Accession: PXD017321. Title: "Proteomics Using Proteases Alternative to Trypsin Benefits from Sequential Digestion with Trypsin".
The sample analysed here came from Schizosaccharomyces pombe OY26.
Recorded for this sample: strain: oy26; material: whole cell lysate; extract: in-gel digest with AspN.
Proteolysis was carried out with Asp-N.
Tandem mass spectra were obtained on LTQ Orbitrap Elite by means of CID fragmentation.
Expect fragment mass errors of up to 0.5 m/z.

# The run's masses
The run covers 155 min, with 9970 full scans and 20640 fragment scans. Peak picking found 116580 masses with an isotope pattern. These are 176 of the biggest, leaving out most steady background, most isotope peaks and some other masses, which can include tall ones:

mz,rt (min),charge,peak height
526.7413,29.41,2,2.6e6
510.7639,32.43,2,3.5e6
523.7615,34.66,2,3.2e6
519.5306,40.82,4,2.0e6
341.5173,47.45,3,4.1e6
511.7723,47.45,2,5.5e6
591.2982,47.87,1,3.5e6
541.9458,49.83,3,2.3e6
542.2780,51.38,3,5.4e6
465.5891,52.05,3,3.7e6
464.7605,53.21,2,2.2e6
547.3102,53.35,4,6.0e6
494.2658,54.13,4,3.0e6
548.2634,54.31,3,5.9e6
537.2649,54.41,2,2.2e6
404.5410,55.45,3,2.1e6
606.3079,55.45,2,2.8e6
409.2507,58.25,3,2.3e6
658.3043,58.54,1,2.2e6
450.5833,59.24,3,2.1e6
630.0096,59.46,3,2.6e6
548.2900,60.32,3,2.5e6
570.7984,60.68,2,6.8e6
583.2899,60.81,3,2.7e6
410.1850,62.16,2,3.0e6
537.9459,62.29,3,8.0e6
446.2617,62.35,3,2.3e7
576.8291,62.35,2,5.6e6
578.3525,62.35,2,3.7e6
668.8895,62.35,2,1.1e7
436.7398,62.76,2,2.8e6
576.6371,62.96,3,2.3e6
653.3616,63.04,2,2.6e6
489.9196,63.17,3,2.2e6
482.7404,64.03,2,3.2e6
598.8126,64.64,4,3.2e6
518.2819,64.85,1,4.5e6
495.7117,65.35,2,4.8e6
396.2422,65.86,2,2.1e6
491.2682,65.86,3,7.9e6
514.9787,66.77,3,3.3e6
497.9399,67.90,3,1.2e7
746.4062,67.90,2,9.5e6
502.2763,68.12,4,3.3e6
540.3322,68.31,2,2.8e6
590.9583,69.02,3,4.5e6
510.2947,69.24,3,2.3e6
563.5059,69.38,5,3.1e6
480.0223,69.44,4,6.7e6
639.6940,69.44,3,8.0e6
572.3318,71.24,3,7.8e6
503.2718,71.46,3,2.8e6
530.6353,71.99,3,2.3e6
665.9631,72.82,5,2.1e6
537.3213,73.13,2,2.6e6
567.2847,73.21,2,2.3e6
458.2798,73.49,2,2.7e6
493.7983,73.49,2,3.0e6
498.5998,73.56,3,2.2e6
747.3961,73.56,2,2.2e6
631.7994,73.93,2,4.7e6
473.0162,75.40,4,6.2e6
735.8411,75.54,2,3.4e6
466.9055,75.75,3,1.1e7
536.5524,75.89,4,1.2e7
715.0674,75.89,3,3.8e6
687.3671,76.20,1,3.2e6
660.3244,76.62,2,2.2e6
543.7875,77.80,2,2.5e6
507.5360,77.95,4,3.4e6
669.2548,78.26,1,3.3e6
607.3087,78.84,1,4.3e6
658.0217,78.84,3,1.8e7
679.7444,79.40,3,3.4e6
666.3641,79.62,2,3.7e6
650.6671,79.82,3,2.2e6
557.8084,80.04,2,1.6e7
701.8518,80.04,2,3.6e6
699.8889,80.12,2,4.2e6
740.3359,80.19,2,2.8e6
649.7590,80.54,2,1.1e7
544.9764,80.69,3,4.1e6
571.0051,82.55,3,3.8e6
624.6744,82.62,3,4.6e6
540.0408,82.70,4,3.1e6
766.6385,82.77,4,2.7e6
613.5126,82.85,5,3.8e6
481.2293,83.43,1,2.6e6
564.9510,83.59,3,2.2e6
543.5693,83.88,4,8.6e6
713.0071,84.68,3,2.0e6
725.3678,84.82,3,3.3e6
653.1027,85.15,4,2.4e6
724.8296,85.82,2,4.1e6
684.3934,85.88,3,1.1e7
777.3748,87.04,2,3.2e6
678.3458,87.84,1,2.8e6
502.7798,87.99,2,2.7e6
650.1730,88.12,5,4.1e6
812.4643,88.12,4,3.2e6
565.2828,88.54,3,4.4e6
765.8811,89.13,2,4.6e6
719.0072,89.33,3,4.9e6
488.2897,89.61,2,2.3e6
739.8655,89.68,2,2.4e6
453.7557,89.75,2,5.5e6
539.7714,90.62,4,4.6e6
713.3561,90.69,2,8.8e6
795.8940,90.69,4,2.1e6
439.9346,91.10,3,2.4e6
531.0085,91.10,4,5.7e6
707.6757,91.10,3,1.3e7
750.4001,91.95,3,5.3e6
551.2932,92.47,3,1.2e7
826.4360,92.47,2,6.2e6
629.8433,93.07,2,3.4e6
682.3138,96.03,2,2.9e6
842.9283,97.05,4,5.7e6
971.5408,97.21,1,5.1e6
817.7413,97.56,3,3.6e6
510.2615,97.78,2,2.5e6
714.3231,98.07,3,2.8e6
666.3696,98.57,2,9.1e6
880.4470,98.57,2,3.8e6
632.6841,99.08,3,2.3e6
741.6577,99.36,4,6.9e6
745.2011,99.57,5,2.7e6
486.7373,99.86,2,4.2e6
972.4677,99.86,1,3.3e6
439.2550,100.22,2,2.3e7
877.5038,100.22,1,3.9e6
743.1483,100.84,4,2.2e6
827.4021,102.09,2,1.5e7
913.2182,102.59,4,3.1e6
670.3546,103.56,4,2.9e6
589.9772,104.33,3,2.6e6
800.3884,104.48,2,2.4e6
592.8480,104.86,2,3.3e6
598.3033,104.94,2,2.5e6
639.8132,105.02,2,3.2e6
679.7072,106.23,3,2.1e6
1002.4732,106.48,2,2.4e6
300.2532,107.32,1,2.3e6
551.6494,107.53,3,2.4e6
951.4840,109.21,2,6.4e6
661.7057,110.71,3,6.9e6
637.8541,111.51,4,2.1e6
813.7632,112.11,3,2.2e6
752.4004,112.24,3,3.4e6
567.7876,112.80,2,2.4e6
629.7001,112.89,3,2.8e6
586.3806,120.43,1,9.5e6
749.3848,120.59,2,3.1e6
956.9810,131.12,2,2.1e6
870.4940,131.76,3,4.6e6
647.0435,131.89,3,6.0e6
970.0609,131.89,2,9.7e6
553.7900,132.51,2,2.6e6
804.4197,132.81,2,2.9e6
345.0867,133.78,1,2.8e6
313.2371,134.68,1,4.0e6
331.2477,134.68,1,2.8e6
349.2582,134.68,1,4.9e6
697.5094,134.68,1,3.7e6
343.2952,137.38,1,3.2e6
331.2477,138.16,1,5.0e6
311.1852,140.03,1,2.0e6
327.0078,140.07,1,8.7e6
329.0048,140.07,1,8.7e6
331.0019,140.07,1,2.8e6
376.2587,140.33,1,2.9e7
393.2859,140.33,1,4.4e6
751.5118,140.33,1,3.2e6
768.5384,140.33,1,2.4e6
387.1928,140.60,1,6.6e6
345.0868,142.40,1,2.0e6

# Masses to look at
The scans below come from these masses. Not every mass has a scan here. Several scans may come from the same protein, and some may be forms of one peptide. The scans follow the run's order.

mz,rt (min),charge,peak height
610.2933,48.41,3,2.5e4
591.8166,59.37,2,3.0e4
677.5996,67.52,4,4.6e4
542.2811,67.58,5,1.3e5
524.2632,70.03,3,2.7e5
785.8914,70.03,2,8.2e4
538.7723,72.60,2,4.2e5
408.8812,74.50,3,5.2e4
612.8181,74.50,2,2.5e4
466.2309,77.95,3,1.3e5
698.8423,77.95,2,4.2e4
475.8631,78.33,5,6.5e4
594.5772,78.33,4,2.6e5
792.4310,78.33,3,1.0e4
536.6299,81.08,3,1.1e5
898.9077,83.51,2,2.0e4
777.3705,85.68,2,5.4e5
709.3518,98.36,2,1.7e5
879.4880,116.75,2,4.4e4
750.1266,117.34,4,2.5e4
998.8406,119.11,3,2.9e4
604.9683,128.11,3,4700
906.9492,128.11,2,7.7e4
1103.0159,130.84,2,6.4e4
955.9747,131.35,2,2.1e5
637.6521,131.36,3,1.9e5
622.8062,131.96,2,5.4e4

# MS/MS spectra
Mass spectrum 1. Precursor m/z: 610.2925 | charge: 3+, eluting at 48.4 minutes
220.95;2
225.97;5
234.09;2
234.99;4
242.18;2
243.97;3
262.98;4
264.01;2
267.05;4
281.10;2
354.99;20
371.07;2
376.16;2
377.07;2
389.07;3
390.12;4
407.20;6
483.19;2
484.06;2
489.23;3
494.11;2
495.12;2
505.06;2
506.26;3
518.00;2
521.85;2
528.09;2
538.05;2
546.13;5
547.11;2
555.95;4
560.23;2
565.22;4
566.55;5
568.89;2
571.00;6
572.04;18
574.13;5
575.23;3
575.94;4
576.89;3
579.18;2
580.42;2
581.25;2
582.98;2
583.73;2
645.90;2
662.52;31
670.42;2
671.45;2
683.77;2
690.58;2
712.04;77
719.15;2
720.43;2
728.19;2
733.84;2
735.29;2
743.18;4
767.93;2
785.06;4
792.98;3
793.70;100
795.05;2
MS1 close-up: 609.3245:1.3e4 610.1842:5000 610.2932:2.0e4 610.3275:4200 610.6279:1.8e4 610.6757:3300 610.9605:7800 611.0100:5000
Sequence: DKYVMPREQYENRT
Certainty: high
Other candidates: none
Peak annotations:
662.52  y10++
712.04  y11++
793.70  y12++
572.04  y13+++
407.20  b3
506.26  b4
489.23  b4-NH3

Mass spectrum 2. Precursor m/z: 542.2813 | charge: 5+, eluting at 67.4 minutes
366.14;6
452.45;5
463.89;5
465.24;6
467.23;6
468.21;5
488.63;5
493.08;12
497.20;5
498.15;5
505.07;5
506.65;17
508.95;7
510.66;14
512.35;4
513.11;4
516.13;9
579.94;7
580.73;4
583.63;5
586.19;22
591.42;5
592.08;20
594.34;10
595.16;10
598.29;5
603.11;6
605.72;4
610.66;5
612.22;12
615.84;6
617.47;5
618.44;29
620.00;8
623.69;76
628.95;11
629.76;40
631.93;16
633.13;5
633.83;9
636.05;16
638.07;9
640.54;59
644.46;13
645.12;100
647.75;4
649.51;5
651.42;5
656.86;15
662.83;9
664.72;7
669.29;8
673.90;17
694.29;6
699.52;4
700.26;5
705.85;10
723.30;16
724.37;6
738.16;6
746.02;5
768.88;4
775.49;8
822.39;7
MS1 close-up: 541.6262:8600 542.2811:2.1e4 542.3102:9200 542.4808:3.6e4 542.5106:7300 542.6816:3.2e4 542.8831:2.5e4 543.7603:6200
Sequence: DHLVEEVLEARLKGDKEARGQNSN
Certainty: high
Other candidates: none
Peak annotations:
629.76  y17+++
366.14  b3
465.24  b4
594.34  b5
723.30  b6
724.37  b6 13C

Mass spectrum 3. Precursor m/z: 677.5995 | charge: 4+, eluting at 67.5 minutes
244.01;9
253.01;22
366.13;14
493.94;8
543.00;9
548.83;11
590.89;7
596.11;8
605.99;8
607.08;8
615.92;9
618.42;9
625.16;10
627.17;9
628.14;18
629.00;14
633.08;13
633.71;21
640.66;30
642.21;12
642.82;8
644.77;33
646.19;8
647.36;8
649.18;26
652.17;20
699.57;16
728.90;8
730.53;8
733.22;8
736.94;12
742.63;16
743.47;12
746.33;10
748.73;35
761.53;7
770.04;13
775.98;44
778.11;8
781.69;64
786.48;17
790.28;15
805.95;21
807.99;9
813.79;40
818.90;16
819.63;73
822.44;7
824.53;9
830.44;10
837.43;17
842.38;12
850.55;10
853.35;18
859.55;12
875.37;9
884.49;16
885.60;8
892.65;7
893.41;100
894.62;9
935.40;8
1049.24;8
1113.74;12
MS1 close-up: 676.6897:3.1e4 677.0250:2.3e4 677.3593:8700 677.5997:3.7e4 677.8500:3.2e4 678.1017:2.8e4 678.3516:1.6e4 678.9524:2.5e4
Sequence: DHLVEEVLEARLKGDKEARGQNSN
Certainty: very high
Other candidates: none
Peak annotations:
746.33  y7
875.37  y8
652.17  y12++
548.83  y15+++
748.73  y20+++
781.69  y21+++
253.01  b2
366.13  b3
935.40  b8
646.19  b11++

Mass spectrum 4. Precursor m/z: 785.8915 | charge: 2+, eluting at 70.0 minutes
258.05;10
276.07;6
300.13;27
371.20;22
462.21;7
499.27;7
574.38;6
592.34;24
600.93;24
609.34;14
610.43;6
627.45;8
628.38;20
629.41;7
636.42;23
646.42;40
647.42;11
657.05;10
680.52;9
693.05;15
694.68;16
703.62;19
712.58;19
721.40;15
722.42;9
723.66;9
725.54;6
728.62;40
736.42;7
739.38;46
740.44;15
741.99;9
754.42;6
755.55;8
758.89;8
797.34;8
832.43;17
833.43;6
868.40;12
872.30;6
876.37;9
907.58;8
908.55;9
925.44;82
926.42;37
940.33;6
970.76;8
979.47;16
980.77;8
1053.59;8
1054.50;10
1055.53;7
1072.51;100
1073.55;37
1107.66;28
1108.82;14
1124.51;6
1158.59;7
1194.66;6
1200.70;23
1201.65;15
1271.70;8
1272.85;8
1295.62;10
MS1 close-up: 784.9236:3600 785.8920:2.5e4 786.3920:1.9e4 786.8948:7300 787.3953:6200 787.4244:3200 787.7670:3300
Sequence: DALAKFGEFKSTQE
Certainty: very high
Other candidates: none
Peak annotations:
276.07  y2
592.34  y5
739.38  y6
868.40  y7
925.44  y8
1072.51  y9
1200.70  y10
600.93  y10++
1271.70  y11
636.42  y11++
693.05  y12++
728.62  y13++
300.13  b3
371.20  b4
499.27  b5
646.42  b6
832.43  b8
979.47  b9
1107.66  b10
1194.66  b11
1295.62  b12
712.58  b13++
258.05  y2-H2O
574.38  y5-H2O
721.40  y6-H2O
1054.50  y9-H2O
627.45  y11-H2O++
628.38  b6-H2O
647.42  b6 13C
722.42  y6-H2O 13C
740.44  y6 13C
833.43  b8 13C
926.42  y8 13C
1073.55  y9 13C
1108.82  b10 13C
1201.65  y10 13C
1272.85  y11 13C

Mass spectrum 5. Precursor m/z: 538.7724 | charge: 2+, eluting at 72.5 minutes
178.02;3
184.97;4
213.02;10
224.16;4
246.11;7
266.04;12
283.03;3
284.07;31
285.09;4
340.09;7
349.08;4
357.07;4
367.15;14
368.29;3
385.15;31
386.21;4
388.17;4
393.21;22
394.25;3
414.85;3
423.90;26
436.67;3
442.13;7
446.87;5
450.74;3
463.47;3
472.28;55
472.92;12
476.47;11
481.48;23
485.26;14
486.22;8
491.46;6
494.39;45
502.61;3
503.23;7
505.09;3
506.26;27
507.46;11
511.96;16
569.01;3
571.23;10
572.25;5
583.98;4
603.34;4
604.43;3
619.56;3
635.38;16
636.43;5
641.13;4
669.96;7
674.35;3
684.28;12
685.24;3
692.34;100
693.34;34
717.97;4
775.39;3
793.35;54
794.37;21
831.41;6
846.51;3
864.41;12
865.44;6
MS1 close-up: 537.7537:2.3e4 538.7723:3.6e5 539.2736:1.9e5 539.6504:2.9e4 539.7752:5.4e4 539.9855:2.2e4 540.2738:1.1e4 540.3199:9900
Sequence: DPATGEIFRA
Certainty: very high
Other candidates: none
Peak annotations:
246.11  y2
393.21  y3
506.26  y4
635.38  y5
692.34  y6
793.35  y7
864.41  y8
481.48  y9++
213.02  b2
284.07  b3
385.15  b4
442.13  b5
571.23  b6
684.28  b7
831.41  b8
494.39  b9++
674.35  y6-H2O
775.39  y7-H2O
846.51  y8-H2O
423.90  y8-H2O++
472.28  y9-H2O++
266.04  b3-H2O
367.15  b4-H2O
184.97  a2
357.07  a4
368.29  b4-H2O 13C
386.21  b4 13C
394.25  y3 13C
507.46  y4 13C
572.25  b6 13C
636.43  y5 13C
685.24  b7 13C
693.34  y6 13C
794.37  y7 13C
865.44  y8 13C

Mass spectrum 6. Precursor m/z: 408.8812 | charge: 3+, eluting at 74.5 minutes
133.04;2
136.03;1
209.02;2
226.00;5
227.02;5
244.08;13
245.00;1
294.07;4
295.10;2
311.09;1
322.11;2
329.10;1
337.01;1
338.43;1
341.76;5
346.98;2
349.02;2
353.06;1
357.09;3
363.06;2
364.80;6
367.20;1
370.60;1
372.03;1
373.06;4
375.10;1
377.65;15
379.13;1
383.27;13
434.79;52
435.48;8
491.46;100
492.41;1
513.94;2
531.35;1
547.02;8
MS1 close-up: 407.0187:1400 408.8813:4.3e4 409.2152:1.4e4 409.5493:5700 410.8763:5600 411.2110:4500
Sequence: DQLGELMKKY
Certainty: high
Other candidates: none
Peak annotations:
341.76  y5++
434.79  y7++
491.46  y8++
244.08  b2
357.09  b3
226.00  b2-H2O
227.02  b2-NH3

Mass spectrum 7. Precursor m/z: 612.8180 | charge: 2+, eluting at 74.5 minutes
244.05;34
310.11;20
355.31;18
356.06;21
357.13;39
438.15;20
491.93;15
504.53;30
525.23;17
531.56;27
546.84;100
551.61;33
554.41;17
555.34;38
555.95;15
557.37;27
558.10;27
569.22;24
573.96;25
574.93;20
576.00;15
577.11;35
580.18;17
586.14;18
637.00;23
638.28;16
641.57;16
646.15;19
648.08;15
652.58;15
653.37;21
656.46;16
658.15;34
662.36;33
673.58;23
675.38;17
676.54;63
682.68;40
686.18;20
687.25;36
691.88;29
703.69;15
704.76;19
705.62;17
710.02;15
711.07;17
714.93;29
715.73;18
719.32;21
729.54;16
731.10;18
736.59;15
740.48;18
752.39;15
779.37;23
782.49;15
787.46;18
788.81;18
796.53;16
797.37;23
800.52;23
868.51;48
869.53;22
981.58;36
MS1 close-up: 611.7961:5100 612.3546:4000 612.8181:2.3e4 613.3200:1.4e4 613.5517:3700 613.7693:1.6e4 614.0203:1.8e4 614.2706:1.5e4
Sequence: DQLGELMKKY
Certainty: very high
Other candidates: none
Peak annotations:
310.11  y2
438.15  y3
569.22  y4
868.51  y7
981.58  y8
555.34  y9++
244.05  b2
357.13  b3
656.46  b6
787.46  b7
525.23  b5-H2O
638.28  b6-H2O
869.53  y7 13C

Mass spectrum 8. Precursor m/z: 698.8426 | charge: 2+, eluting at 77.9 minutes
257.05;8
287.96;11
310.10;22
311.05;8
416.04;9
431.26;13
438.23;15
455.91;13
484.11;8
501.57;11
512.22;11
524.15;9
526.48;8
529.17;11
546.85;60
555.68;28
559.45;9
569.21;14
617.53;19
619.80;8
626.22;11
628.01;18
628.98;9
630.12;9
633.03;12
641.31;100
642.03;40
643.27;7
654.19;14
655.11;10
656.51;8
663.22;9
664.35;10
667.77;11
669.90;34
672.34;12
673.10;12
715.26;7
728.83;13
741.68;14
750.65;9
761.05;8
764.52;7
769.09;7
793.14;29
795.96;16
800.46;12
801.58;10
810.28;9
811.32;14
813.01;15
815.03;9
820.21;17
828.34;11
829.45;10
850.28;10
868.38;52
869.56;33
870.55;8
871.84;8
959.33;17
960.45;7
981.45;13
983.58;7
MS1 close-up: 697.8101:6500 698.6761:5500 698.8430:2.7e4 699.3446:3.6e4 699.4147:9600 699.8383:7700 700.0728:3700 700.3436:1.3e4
Relative to scan 7, the neutral mass is about 172.05 Da heavier. Recurring here: that scan's y2, y3, y4, y7 and y8. Shifted by that mass, divided by the ion's charge: that scan's b2 to 416.04 (b4 here), b3 to 529.17 (b5 here), b6 to 828.34 (b8 here), b7 to 959.33 (b9 here), y9++ to 641.31 (y11++ here).
Sequence: DGDQLGELMKKY
Certainty: very high
Other candidates: none
Peak annotations:
310.10  y2
438.23  y3
569.21  y4
811.32  y6
868.38  y7
981.45  y8
641.31  y11++
287.96  b3
416.04  b4
529.17  b5
715.26  b7
828.34  b8
959.33  b9
664.35  y5-H2O
512.22  b5-NH3
810.28  b8-H2O
869.56  y7 13C
960.45  b9 13C

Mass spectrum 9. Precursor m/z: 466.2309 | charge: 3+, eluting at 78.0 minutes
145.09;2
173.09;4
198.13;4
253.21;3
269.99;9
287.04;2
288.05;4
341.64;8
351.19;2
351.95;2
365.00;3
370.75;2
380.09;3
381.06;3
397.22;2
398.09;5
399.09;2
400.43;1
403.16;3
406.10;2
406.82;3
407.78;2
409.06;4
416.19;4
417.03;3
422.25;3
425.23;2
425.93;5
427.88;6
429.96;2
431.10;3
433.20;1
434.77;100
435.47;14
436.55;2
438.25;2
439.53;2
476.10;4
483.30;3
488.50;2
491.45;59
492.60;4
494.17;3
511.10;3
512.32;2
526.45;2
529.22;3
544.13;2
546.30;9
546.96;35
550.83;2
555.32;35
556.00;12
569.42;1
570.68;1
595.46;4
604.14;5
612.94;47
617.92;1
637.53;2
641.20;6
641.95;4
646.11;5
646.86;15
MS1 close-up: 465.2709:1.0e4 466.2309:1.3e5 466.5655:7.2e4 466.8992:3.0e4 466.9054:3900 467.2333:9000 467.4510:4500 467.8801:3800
The same neutral mass as scan 8, in a different charge state and at about the same time. The peaks in common include that scan's b3, b4, b5 and y3.
Sequence: DGDQLGELMKKY
Certainty: very high
Other candidates: none
Peak annotations:
438.25  y3
434.77  y7++
491.45  y8++
555.32  y9++
612.94  y10++
173.09  b2
288.05  b3
416.19  b4
529.22  b5
546.30  y9-H2O++
269.99  b3-H2O

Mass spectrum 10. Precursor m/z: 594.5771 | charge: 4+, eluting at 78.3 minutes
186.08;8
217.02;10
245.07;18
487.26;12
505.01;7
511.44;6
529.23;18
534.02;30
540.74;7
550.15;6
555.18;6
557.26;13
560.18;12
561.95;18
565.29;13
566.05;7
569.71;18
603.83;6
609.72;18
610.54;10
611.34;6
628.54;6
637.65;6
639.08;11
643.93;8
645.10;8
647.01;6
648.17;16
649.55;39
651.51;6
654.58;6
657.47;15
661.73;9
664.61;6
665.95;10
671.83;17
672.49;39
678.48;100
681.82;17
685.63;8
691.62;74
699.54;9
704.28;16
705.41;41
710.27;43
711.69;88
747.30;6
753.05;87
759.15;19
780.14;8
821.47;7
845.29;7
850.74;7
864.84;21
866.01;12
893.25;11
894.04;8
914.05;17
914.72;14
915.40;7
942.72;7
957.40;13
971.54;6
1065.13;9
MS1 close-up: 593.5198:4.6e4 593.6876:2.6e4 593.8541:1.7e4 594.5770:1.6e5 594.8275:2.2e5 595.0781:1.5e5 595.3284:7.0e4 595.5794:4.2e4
Sequence: DEVSHMPLRLLPRGVQLEGKT
Certainty: very high
Other candidates: none
Peak annotations:
678.48  y18+++
245.07  b2
971.54  b17++
648.17  b17+++
710.27  b19+++
753.05  b20+++
550.15  b5-H2O
217.02  a2

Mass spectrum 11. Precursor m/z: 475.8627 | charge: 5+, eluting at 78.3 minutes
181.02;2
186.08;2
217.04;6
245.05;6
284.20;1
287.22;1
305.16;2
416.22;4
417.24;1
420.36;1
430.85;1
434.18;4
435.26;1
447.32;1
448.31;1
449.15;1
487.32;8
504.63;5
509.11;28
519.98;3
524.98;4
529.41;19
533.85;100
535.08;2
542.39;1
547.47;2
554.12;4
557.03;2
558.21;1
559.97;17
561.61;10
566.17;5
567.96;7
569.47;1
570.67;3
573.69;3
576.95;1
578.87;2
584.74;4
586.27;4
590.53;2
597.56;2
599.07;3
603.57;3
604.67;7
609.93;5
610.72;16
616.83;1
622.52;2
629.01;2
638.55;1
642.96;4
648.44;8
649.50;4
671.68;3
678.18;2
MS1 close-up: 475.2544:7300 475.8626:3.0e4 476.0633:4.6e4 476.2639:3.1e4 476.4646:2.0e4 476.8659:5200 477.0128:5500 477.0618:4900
Sequence: DEVSHMPLRLLPRGVQLEGKT
Certainty: very high
Other candidates: none
Peak annotations:
305.16  y3
434.18  y4
559.97  y15+++
245.05  b2
610.72  b16+++
648.44  b17+++
529.41  y5-H2O
217.04  a2
435.26  y4 13C

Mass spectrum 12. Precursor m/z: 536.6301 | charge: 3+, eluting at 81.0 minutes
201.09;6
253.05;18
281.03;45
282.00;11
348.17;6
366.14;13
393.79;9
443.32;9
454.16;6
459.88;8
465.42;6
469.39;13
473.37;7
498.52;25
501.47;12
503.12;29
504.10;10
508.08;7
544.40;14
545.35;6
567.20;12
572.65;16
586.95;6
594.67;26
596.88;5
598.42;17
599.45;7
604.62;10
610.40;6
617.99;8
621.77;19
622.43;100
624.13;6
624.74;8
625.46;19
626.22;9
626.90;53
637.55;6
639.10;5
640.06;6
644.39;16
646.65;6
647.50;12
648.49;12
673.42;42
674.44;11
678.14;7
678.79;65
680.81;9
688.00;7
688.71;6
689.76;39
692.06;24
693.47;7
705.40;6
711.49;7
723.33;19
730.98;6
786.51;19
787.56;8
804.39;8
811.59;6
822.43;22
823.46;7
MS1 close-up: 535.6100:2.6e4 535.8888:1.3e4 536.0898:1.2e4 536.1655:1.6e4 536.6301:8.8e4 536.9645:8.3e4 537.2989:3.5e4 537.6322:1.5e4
Sequence: DHLVEEVLEARLKG
Certainty: very high
Other candidates: none
Peak annotations:
473.37  y4
544.40  y5
673.42  y6
786.51  y7
393.79  y7++
443.32  y8++
572.65  y10++
621.77  y11++
678.79  y12++
253.05  b2
366.14  b3
723.33  b6
822.43  b7
348.17  b3-H2O
705.40  b6-H2O
804.39  b7-H2O
545.35  y5 13C
674.44  y6 13C
787.56  y7 13C
823.46  b7 13C

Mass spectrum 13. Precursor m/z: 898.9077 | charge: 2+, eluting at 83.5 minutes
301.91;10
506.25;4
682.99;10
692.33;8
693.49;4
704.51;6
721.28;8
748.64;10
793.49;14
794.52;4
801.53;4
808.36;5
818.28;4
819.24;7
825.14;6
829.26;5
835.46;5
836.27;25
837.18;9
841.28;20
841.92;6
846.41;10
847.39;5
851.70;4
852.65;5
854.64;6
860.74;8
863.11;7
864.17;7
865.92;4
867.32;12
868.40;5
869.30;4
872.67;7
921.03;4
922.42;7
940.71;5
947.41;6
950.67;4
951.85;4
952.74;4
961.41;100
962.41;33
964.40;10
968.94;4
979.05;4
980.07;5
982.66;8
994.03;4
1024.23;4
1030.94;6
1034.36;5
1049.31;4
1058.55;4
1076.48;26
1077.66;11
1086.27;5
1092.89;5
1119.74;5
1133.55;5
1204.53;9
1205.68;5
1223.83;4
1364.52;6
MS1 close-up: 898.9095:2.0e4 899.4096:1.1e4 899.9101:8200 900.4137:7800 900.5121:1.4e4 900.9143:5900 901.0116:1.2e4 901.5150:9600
Against scan 5, the neutral mass is about 720.27 Da heavier. Shared peaks include that scan's y4, y6 and y7. Moved by the same mass, divided by the ion's charge: that scan's y9++ to 841.28 (y14++ here).
Sequence: DWMC[Carbamidomethyl]KDPATGEIFRA
Certainty: very high
Other candidates: none
Peak annotations:
506.25  y4
692.33  y6
793.49  y7
961.41  y9
1076.48  y10
1204.53  y11
1364.52  y12
682.99  y12++
748.64  y13++
841.28  y14++
301.91  b2
721.28  b5
836.27  b6
846.41  y8-H2O
1058.55  y10-H2O
818.28  b6-H2O
819.24  b6-NH3
808.36  a6
693.49  y6 13C
794.52  y7 13C
837.18  b6 13C
962.41  y9 13C
1077.66  y10 13C
1205.68  y11 13C

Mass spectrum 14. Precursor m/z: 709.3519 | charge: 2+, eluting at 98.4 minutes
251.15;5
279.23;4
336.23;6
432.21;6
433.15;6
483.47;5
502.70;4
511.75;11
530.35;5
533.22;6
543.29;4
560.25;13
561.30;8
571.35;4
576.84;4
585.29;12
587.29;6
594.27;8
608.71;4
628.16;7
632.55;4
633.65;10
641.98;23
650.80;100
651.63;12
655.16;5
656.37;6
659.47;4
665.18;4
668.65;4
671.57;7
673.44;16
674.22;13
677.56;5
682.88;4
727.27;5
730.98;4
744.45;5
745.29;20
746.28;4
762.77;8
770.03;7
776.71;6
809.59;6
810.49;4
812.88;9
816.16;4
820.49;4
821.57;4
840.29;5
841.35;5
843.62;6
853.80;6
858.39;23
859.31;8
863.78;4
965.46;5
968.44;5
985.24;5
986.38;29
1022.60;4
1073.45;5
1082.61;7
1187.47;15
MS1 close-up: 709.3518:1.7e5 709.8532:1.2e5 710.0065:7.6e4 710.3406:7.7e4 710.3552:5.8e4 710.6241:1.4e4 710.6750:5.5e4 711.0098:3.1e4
Sequence: DYGPPGSALQSNLV
Certainty: very high
Other candidates: none
Peak annotations:
432.21  y4
560.25  y5
673.44  y6
744.45  y7
1082.61  y11
336.23  b3
433.15  b4
530.35  b5
587.29  b6
745.29  b8
858.39  b9
986.38  b10
1073.45  b11
1187.47  b12
543.29  y5-NH3
727.27  b8-H2O
840.29  b9-H2O
251.15  a2
746.28  b8 13C
859.31  b9 13C

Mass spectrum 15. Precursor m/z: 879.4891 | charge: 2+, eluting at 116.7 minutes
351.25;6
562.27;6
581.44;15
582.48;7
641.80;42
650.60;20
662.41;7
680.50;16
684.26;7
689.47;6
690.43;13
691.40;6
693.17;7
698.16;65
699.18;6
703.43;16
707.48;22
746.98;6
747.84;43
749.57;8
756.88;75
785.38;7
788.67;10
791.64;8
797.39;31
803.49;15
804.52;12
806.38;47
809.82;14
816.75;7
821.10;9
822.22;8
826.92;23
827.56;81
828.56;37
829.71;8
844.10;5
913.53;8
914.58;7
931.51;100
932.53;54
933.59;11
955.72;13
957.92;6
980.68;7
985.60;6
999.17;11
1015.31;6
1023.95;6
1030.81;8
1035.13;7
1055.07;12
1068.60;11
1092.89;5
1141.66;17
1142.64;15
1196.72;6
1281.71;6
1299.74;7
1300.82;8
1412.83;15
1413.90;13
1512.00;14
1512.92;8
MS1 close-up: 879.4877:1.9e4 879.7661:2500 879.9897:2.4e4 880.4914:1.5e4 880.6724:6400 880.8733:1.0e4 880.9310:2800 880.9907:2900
Sequence: DLGEFKLQPLGTIVVE
Certainty: very high
Other candidates: none
Peak annotations:
827.56  y8
955.72  y9
1068.60  y10
1196.72  y11
562.27  b5
690.43  b6
803.49  b7
931.51  b8
1141.66  b10
1299.74  b12
650.60  b12++
1412.83  b13
1512.00  b14
785.38  b7-H2O
913.53  b8-H2O
1281.71  b12-H2O
662.41  a6
691.40  b6 13C
828.56  y8 13C
932.53  b8 13C
1142.64  b10 13C
1413.90  b13 13C

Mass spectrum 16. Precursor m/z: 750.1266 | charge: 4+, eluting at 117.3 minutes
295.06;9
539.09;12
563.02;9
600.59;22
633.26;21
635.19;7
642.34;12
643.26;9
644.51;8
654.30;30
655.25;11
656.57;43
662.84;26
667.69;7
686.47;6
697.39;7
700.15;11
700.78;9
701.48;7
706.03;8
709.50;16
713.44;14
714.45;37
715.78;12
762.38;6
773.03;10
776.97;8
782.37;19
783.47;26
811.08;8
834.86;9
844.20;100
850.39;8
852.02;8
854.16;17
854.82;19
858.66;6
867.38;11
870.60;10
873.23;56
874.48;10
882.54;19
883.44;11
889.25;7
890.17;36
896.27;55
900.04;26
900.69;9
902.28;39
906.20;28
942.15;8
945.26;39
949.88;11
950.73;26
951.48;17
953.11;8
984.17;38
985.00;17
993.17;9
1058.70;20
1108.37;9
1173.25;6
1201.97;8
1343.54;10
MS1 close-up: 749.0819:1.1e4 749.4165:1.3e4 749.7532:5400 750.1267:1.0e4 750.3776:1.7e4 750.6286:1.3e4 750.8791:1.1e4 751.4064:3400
Sequence: DSTKQVRGSQDEVIAALVSMVEGKSSFE
Certainty: high
Other candidates: none
Peak annotations:
295.06  y2
654.30  y6
783.47  y7
882.54  y8
563.02  b16+++
900.04  b17++
949.88  b18++
993.17  b19++
1058.70  b20++
1108.37  b21++
782.37  b22+++
873.23  b25+++
902.28  b26+++
642.34  b6-NH3
984.17  b19-H2O++
600.59  y11++ or b17+++
655.25  y6 13C
883.44  y8 13C

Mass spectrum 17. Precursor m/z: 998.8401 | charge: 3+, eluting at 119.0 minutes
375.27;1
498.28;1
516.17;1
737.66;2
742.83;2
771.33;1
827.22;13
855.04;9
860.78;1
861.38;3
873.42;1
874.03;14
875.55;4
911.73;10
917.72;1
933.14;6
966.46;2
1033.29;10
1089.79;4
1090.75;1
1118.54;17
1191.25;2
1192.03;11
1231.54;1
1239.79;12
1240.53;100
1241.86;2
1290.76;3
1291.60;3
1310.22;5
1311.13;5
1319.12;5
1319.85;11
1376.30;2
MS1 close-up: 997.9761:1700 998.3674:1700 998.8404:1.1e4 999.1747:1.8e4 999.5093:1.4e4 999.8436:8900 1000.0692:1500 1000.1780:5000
Sequence: DELGTPFGLTVDFETLQNETITLRER
Certainty: high
Other candidates: none
Peak annotations:
737.66  y12++
875.55  y14++
933.14  y15++
1033.29  y17++
1089.79  y18++
1118.54  y19++
1192.03  y20++
1240.53  y21++
827.22  y21+++
1290.76  y22++
1319.12  y23++
855.04  y22-H2O+++
1310.22  y23-H2O++
874.03  y23-H2O+++
911.73  y24-H2O+++

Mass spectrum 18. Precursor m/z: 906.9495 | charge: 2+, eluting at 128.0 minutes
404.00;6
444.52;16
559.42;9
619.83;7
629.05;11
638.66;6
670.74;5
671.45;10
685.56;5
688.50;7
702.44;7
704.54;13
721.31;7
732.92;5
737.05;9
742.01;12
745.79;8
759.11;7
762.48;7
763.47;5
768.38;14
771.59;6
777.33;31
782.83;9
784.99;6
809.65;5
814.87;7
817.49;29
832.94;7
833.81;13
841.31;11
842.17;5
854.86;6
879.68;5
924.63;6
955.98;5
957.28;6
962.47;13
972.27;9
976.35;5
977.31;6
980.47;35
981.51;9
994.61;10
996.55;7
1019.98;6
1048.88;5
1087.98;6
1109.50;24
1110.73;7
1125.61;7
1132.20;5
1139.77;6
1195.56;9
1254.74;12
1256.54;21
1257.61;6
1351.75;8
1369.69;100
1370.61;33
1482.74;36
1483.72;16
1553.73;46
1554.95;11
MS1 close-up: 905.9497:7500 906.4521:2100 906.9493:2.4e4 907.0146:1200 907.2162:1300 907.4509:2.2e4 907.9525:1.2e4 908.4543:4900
Sequence: DDKTVEEYEFILAQI
Certainty: very high
Other candidates: none
Peak annotations:
444.52  y4
704.54  y6
996.55  y8
1125.61  y9
1254.74  y10
559.42  b5
688.50  b6
817.49  b7
980.47  b8
1109.50  b9
1256.54  b10
629.05  b10++
1369.69  b11
1482.74  b12
742.01  b12++
1553.73  b13
777.33  b13++
671.45  b6-NH3
962.47  b8-H2O
1351.75  b11-H2O
981.51  b8 13C
1257.61  b10 13C
1370.61  b11 13C
1483.72  b12 13C

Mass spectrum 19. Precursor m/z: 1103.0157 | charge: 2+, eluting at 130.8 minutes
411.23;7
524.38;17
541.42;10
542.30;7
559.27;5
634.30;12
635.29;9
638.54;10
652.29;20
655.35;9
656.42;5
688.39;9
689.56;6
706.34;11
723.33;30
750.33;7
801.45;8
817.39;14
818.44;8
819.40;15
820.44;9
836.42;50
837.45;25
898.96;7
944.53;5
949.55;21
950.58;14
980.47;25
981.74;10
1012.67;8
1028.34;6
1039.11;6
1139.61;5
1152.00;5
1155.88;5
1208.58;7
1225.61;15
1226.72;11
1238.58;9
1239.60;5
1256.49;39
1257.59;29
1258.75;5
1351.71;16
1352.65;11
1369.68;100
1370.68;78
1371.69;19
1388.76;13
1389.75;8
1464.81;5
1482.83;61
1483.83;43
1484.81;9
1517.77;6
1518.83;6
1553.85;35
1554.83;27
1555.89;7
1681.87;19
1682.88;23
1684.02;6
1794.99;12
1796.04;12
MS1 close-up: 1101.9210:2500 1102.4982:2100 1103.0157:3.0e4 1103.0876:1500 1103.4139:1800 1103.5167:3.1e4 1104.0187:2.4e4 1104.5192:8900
Compared with scan 18, the neutral mass is about 392.13 Da heavier. The peaks in common include scan 18's b5, b6, b7, b8, b10, b11, b12 and b13. Shifted by that mass: that scan's y4 to 836.42 (y7 here), y8 to 1388.76 (y11 here), y9 to 1517.77 (y12 here).
Sequence: DDKTVEEYEFILAQIDNY
Certainty: very high
Other candidates: none
Peak annotations:
411.23  y3
524.38  y4
652.29  y5
723.33  y6
836.42  y7
949.55  y8
1225.61  y10
1388.76  y11
1517.77  y12
559.27  b5
688.39  b6
817.39  b7
980.47  b8
1256.49  b10
1369.68  b11
1482.83  b12
1553.85  b13
1681.87  b14
1794.99  b15
1012.67  b17++
634.30  y5-H2O
706.34  y6-NH3
819.40  y7-NH3
1208.58  y10-NH3
541.42  b5-H2O
1238.58  b10-H2O
1351.71  b11-H2O
1464.81  b12-H2O
820.44  y7-NH3 13C
837.45  y7 13C
950.58  y8 13C
1226.72  y10 13C
1257.59  b10 13C
1370.68  b11 13C
1389.75  y11 13C
1483.83  b12 13C
1518.83  y12 13C
1554.83  b13 13C
1682.88  b14 13C
1796.04  b15 13C

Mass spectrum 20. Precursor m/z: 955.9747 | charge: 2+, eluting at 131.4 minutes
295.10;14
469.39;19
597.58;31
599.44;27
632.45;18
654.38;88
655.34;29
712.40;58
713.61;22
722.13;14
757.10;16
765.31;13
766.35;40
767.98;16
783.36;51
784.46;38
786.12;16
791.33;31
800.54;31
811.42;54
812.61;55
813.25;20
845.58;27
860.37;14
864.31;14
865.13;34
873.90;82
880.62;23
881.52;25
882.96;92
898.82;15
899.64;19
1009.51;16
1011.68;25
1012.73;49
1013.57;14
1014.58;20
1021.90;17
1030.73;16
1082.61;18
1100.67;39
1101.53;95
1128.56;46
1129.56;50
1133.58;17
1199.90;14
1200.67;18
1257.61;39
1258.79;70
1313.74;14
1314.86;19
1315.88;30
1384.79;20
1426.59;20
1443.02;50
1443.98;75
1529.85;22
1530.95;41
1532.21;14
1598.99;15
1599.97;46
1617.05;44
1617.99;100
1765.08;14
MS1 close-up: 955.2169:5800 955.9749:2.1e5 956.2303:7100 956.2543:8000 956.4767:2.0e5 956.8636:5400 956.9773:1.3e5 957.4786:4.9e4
Compared with scan 16, this peptide measures about 1086.54 Da lighter. The peaks in common include that scan's y2, y6 and y7.
Sequence: DEVIAALVSMVEGKSSFE
Certainty: very high
Other candidates: none
Peak annotations:
295.10  y2
469.39  y4
597.58  y5
654.38  y6
783.36  y7
1100.67  y10
599.44  b6
712.40  b7
811.42  b8
1128.56  b11
1257.61  b12
1314.86  b13
1443.02  b14
722.13  b14++
1529.85  b15
1617.05  b16
864.31  y8-H2O
1082.61  y10-H2O
880.62  b9-H2O
1011.68  b10-H2O
1598.99  b16-H2O
765.31  y7-H2O or b15++
898.82  y17++ or b9
655.34  y6 13C

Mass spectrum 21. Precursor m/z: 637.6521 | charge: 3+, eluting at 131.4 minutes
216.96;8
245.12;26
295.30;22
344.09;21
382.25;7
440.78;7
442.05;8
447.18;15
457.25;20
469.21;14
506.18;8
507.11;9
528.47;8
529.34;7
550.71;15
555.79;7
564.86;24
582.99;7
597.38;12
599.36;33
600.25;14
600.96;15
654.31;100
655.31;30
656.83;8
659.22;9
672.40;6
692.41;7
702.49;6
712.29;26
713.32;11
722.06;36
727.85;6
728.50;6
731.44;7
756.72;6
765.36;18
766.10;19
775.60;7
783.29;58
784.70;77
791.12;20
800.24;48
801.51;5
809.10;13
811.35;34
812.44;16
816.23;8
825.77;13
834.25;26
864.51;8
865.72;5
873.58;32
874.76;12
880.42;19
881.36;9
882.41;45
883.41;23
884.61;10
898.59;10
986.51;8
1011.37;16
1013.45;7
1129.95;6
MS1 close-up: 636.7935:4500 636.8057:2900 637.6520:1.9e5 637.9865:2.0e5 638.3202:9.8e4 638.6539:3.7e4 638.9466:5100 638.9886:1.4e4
The same neutral mass as scan 20, in a different charge state and at about the same time. Shared peaks include scan 20's b7, b8, b14++, y2, y4, y5, y6 and y7.
Sequence: DEVIAALVSMVEGKSSFE
Certainty: very high
Other candidates: none
Peak annotations:
295.30  y2
382.25  y3
469.21  y4
597.38  y5
654.31  y6
783.29  y7
882.41  y8
442.05  y8++
1013.45  y9
507.11  y9++
550.71  y10++
656.83  y12++
692.41  y13++
727.85  y14++
784.70  y15++
834.25  y16++
245.12  b2
344.09  b3
457.25  b4
528.47  b5
599.36  b6
712.29  b7
811.35  b8
564.86  b11++
722.06  b14++
809.10  b16++
864.51  y8-H2O
775.60  y15-H2O++
880.42  b9-H2O
440.78  b9-H2O++
506.18  b10-H2O++
555.79  b11-H2O++
873.58  b17-H2O++
216.96  a2
765.36  b15++ or y7-H2O
898.59  y17++ or b9
655.31  y6 13C
713.32  b7 13C
812.44  b8 13C
881.36  b9-H2O 13C
883.41  y8 13C

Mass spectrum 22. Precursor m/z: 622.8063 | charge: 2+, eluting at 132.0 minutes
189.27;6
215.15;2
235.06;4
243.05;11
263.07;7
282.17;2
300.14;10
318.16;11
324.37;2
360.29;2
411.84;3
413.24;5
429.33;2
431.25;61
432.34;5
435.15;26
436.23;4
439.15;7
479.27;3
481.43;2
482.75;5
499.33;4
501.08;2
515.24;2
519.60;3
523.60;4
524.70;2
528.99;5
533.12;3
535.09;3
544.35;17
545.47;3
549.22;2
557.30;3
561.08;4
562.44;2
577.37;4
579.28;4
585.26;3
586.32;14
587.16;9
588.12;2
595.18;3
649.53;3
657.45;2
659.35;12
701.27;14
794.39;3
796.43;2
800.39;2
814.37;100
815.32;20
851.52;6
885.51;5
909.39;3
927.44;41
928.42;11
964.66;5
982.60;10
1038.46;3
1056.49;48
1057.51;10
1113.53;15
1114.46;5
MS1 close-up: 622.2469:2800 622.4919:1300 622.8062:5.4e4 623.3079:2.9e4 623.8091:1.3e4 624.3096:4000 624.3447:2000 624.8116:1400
Sequence: DFPPEDILEGL
Certainty: very high
Other candidates: none
Peak annotations:
189.27  y2
318.16  y3
431.25  y4
544.35  y5
659.35  y6
885.51  y8
982.60  y9
263.07  b2
360.29  b3
586.32  b5
701.27  b6
814.37  b7
927.44  b8
1056.49  b9
1113.53  b10
300.14  y3-H2O
413.24  y4-H2O
439.15  b4-H2O
796.43  b7-H2O
909.39  b8-H2O
1038.46  b9-H2O
235.06  a2
432.34  y4 13C
545.47  y5 13C
815.32  b7 13C
928.42  b8 13C
1057.51  b9 13C
1114.46  b10 13C

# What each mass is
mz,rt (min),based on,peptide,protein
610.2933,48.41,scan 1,DKYVMPREQYENRT,alp11
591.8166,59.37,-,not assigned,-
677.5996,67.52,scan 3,DHLVEEVLEARLKGDKEARGQNSN,grs1
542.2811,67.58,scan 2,DHLVEEVLEARLKGDKEARGQNSN,grs1
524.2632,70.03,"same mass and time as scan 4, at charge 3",DALAKFGEFKSTQE,grs1
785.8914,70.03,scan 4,DALAKFGEFKSTQE,grs1
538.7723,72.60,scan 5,DPATGEIFRA,grs1
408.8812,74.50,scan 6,DQLGELMKKY,grs1
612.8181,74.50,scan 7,DQLGELMKKY,grs1
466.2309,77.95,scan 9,DGDQLGELMKKY,grs1
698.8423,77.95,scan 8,DGDQLGELMKKY,grs1
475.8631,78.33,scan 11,DEVSHMPLRLLPRGVQLEGKT,grs1
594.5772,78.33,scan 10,DEVSHMPLRLLPRGVQLEGKT,grs1
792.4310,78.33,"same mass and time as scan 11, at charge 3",DEVSHMPLRLLPRGVQLEGKT,grs1
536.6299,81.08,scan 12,DHLVEEVLEARLKG,grs1
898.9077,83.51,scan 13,DWMC[Carbamidomethyl]KDPATGEIFRA,grs1
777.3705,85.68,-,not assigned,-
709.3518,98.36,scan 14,DYGPPGSALQSNLV,grs1
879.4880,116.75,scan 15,DLGEFKLQPLGTIVVE,alp11
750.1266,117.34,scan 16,DSTKQVRGSQDEVIAALVSMVEGKSSFE,grs1
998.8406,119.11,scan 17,DELGTPFGLTVDFETLQNETITLRER,grs1
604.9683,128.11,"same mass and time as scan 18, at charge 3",DDKTVEEYEFILAQI,grs1
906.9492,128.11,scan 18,DDKTVEEYEFILAQI,grs1
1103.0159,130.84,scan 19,DDKTVEEYEFILAQIDNY,grs1
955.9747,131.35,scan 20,DEVIAALVSMVEGKSSFE,grs1
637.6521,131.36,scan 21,DEVIAALVSMVEGKSSFE,grs1
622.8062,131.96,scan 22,DFPPEDILEGL,alp11

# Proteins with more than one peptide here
- Scans 1, 15 and 22: 3 peptides of Cell polarity protein alp11 (alp11, Q10235). These scans cover residues 67-82, 100-113 and 224-234 of its 234 residues.
- Scans 2, 3, 4, 5, 6, 7, 8, 9, 10, 11, 12, 13, 14, 16, 17, 18, 19, 20 and 21: 14 peptides of Putative glycine--tRNA ligase (grs1, Q10179). These scans cover residues 40-53, 91-129, 154-183, 288-308 and 585-652 of its 652 residues.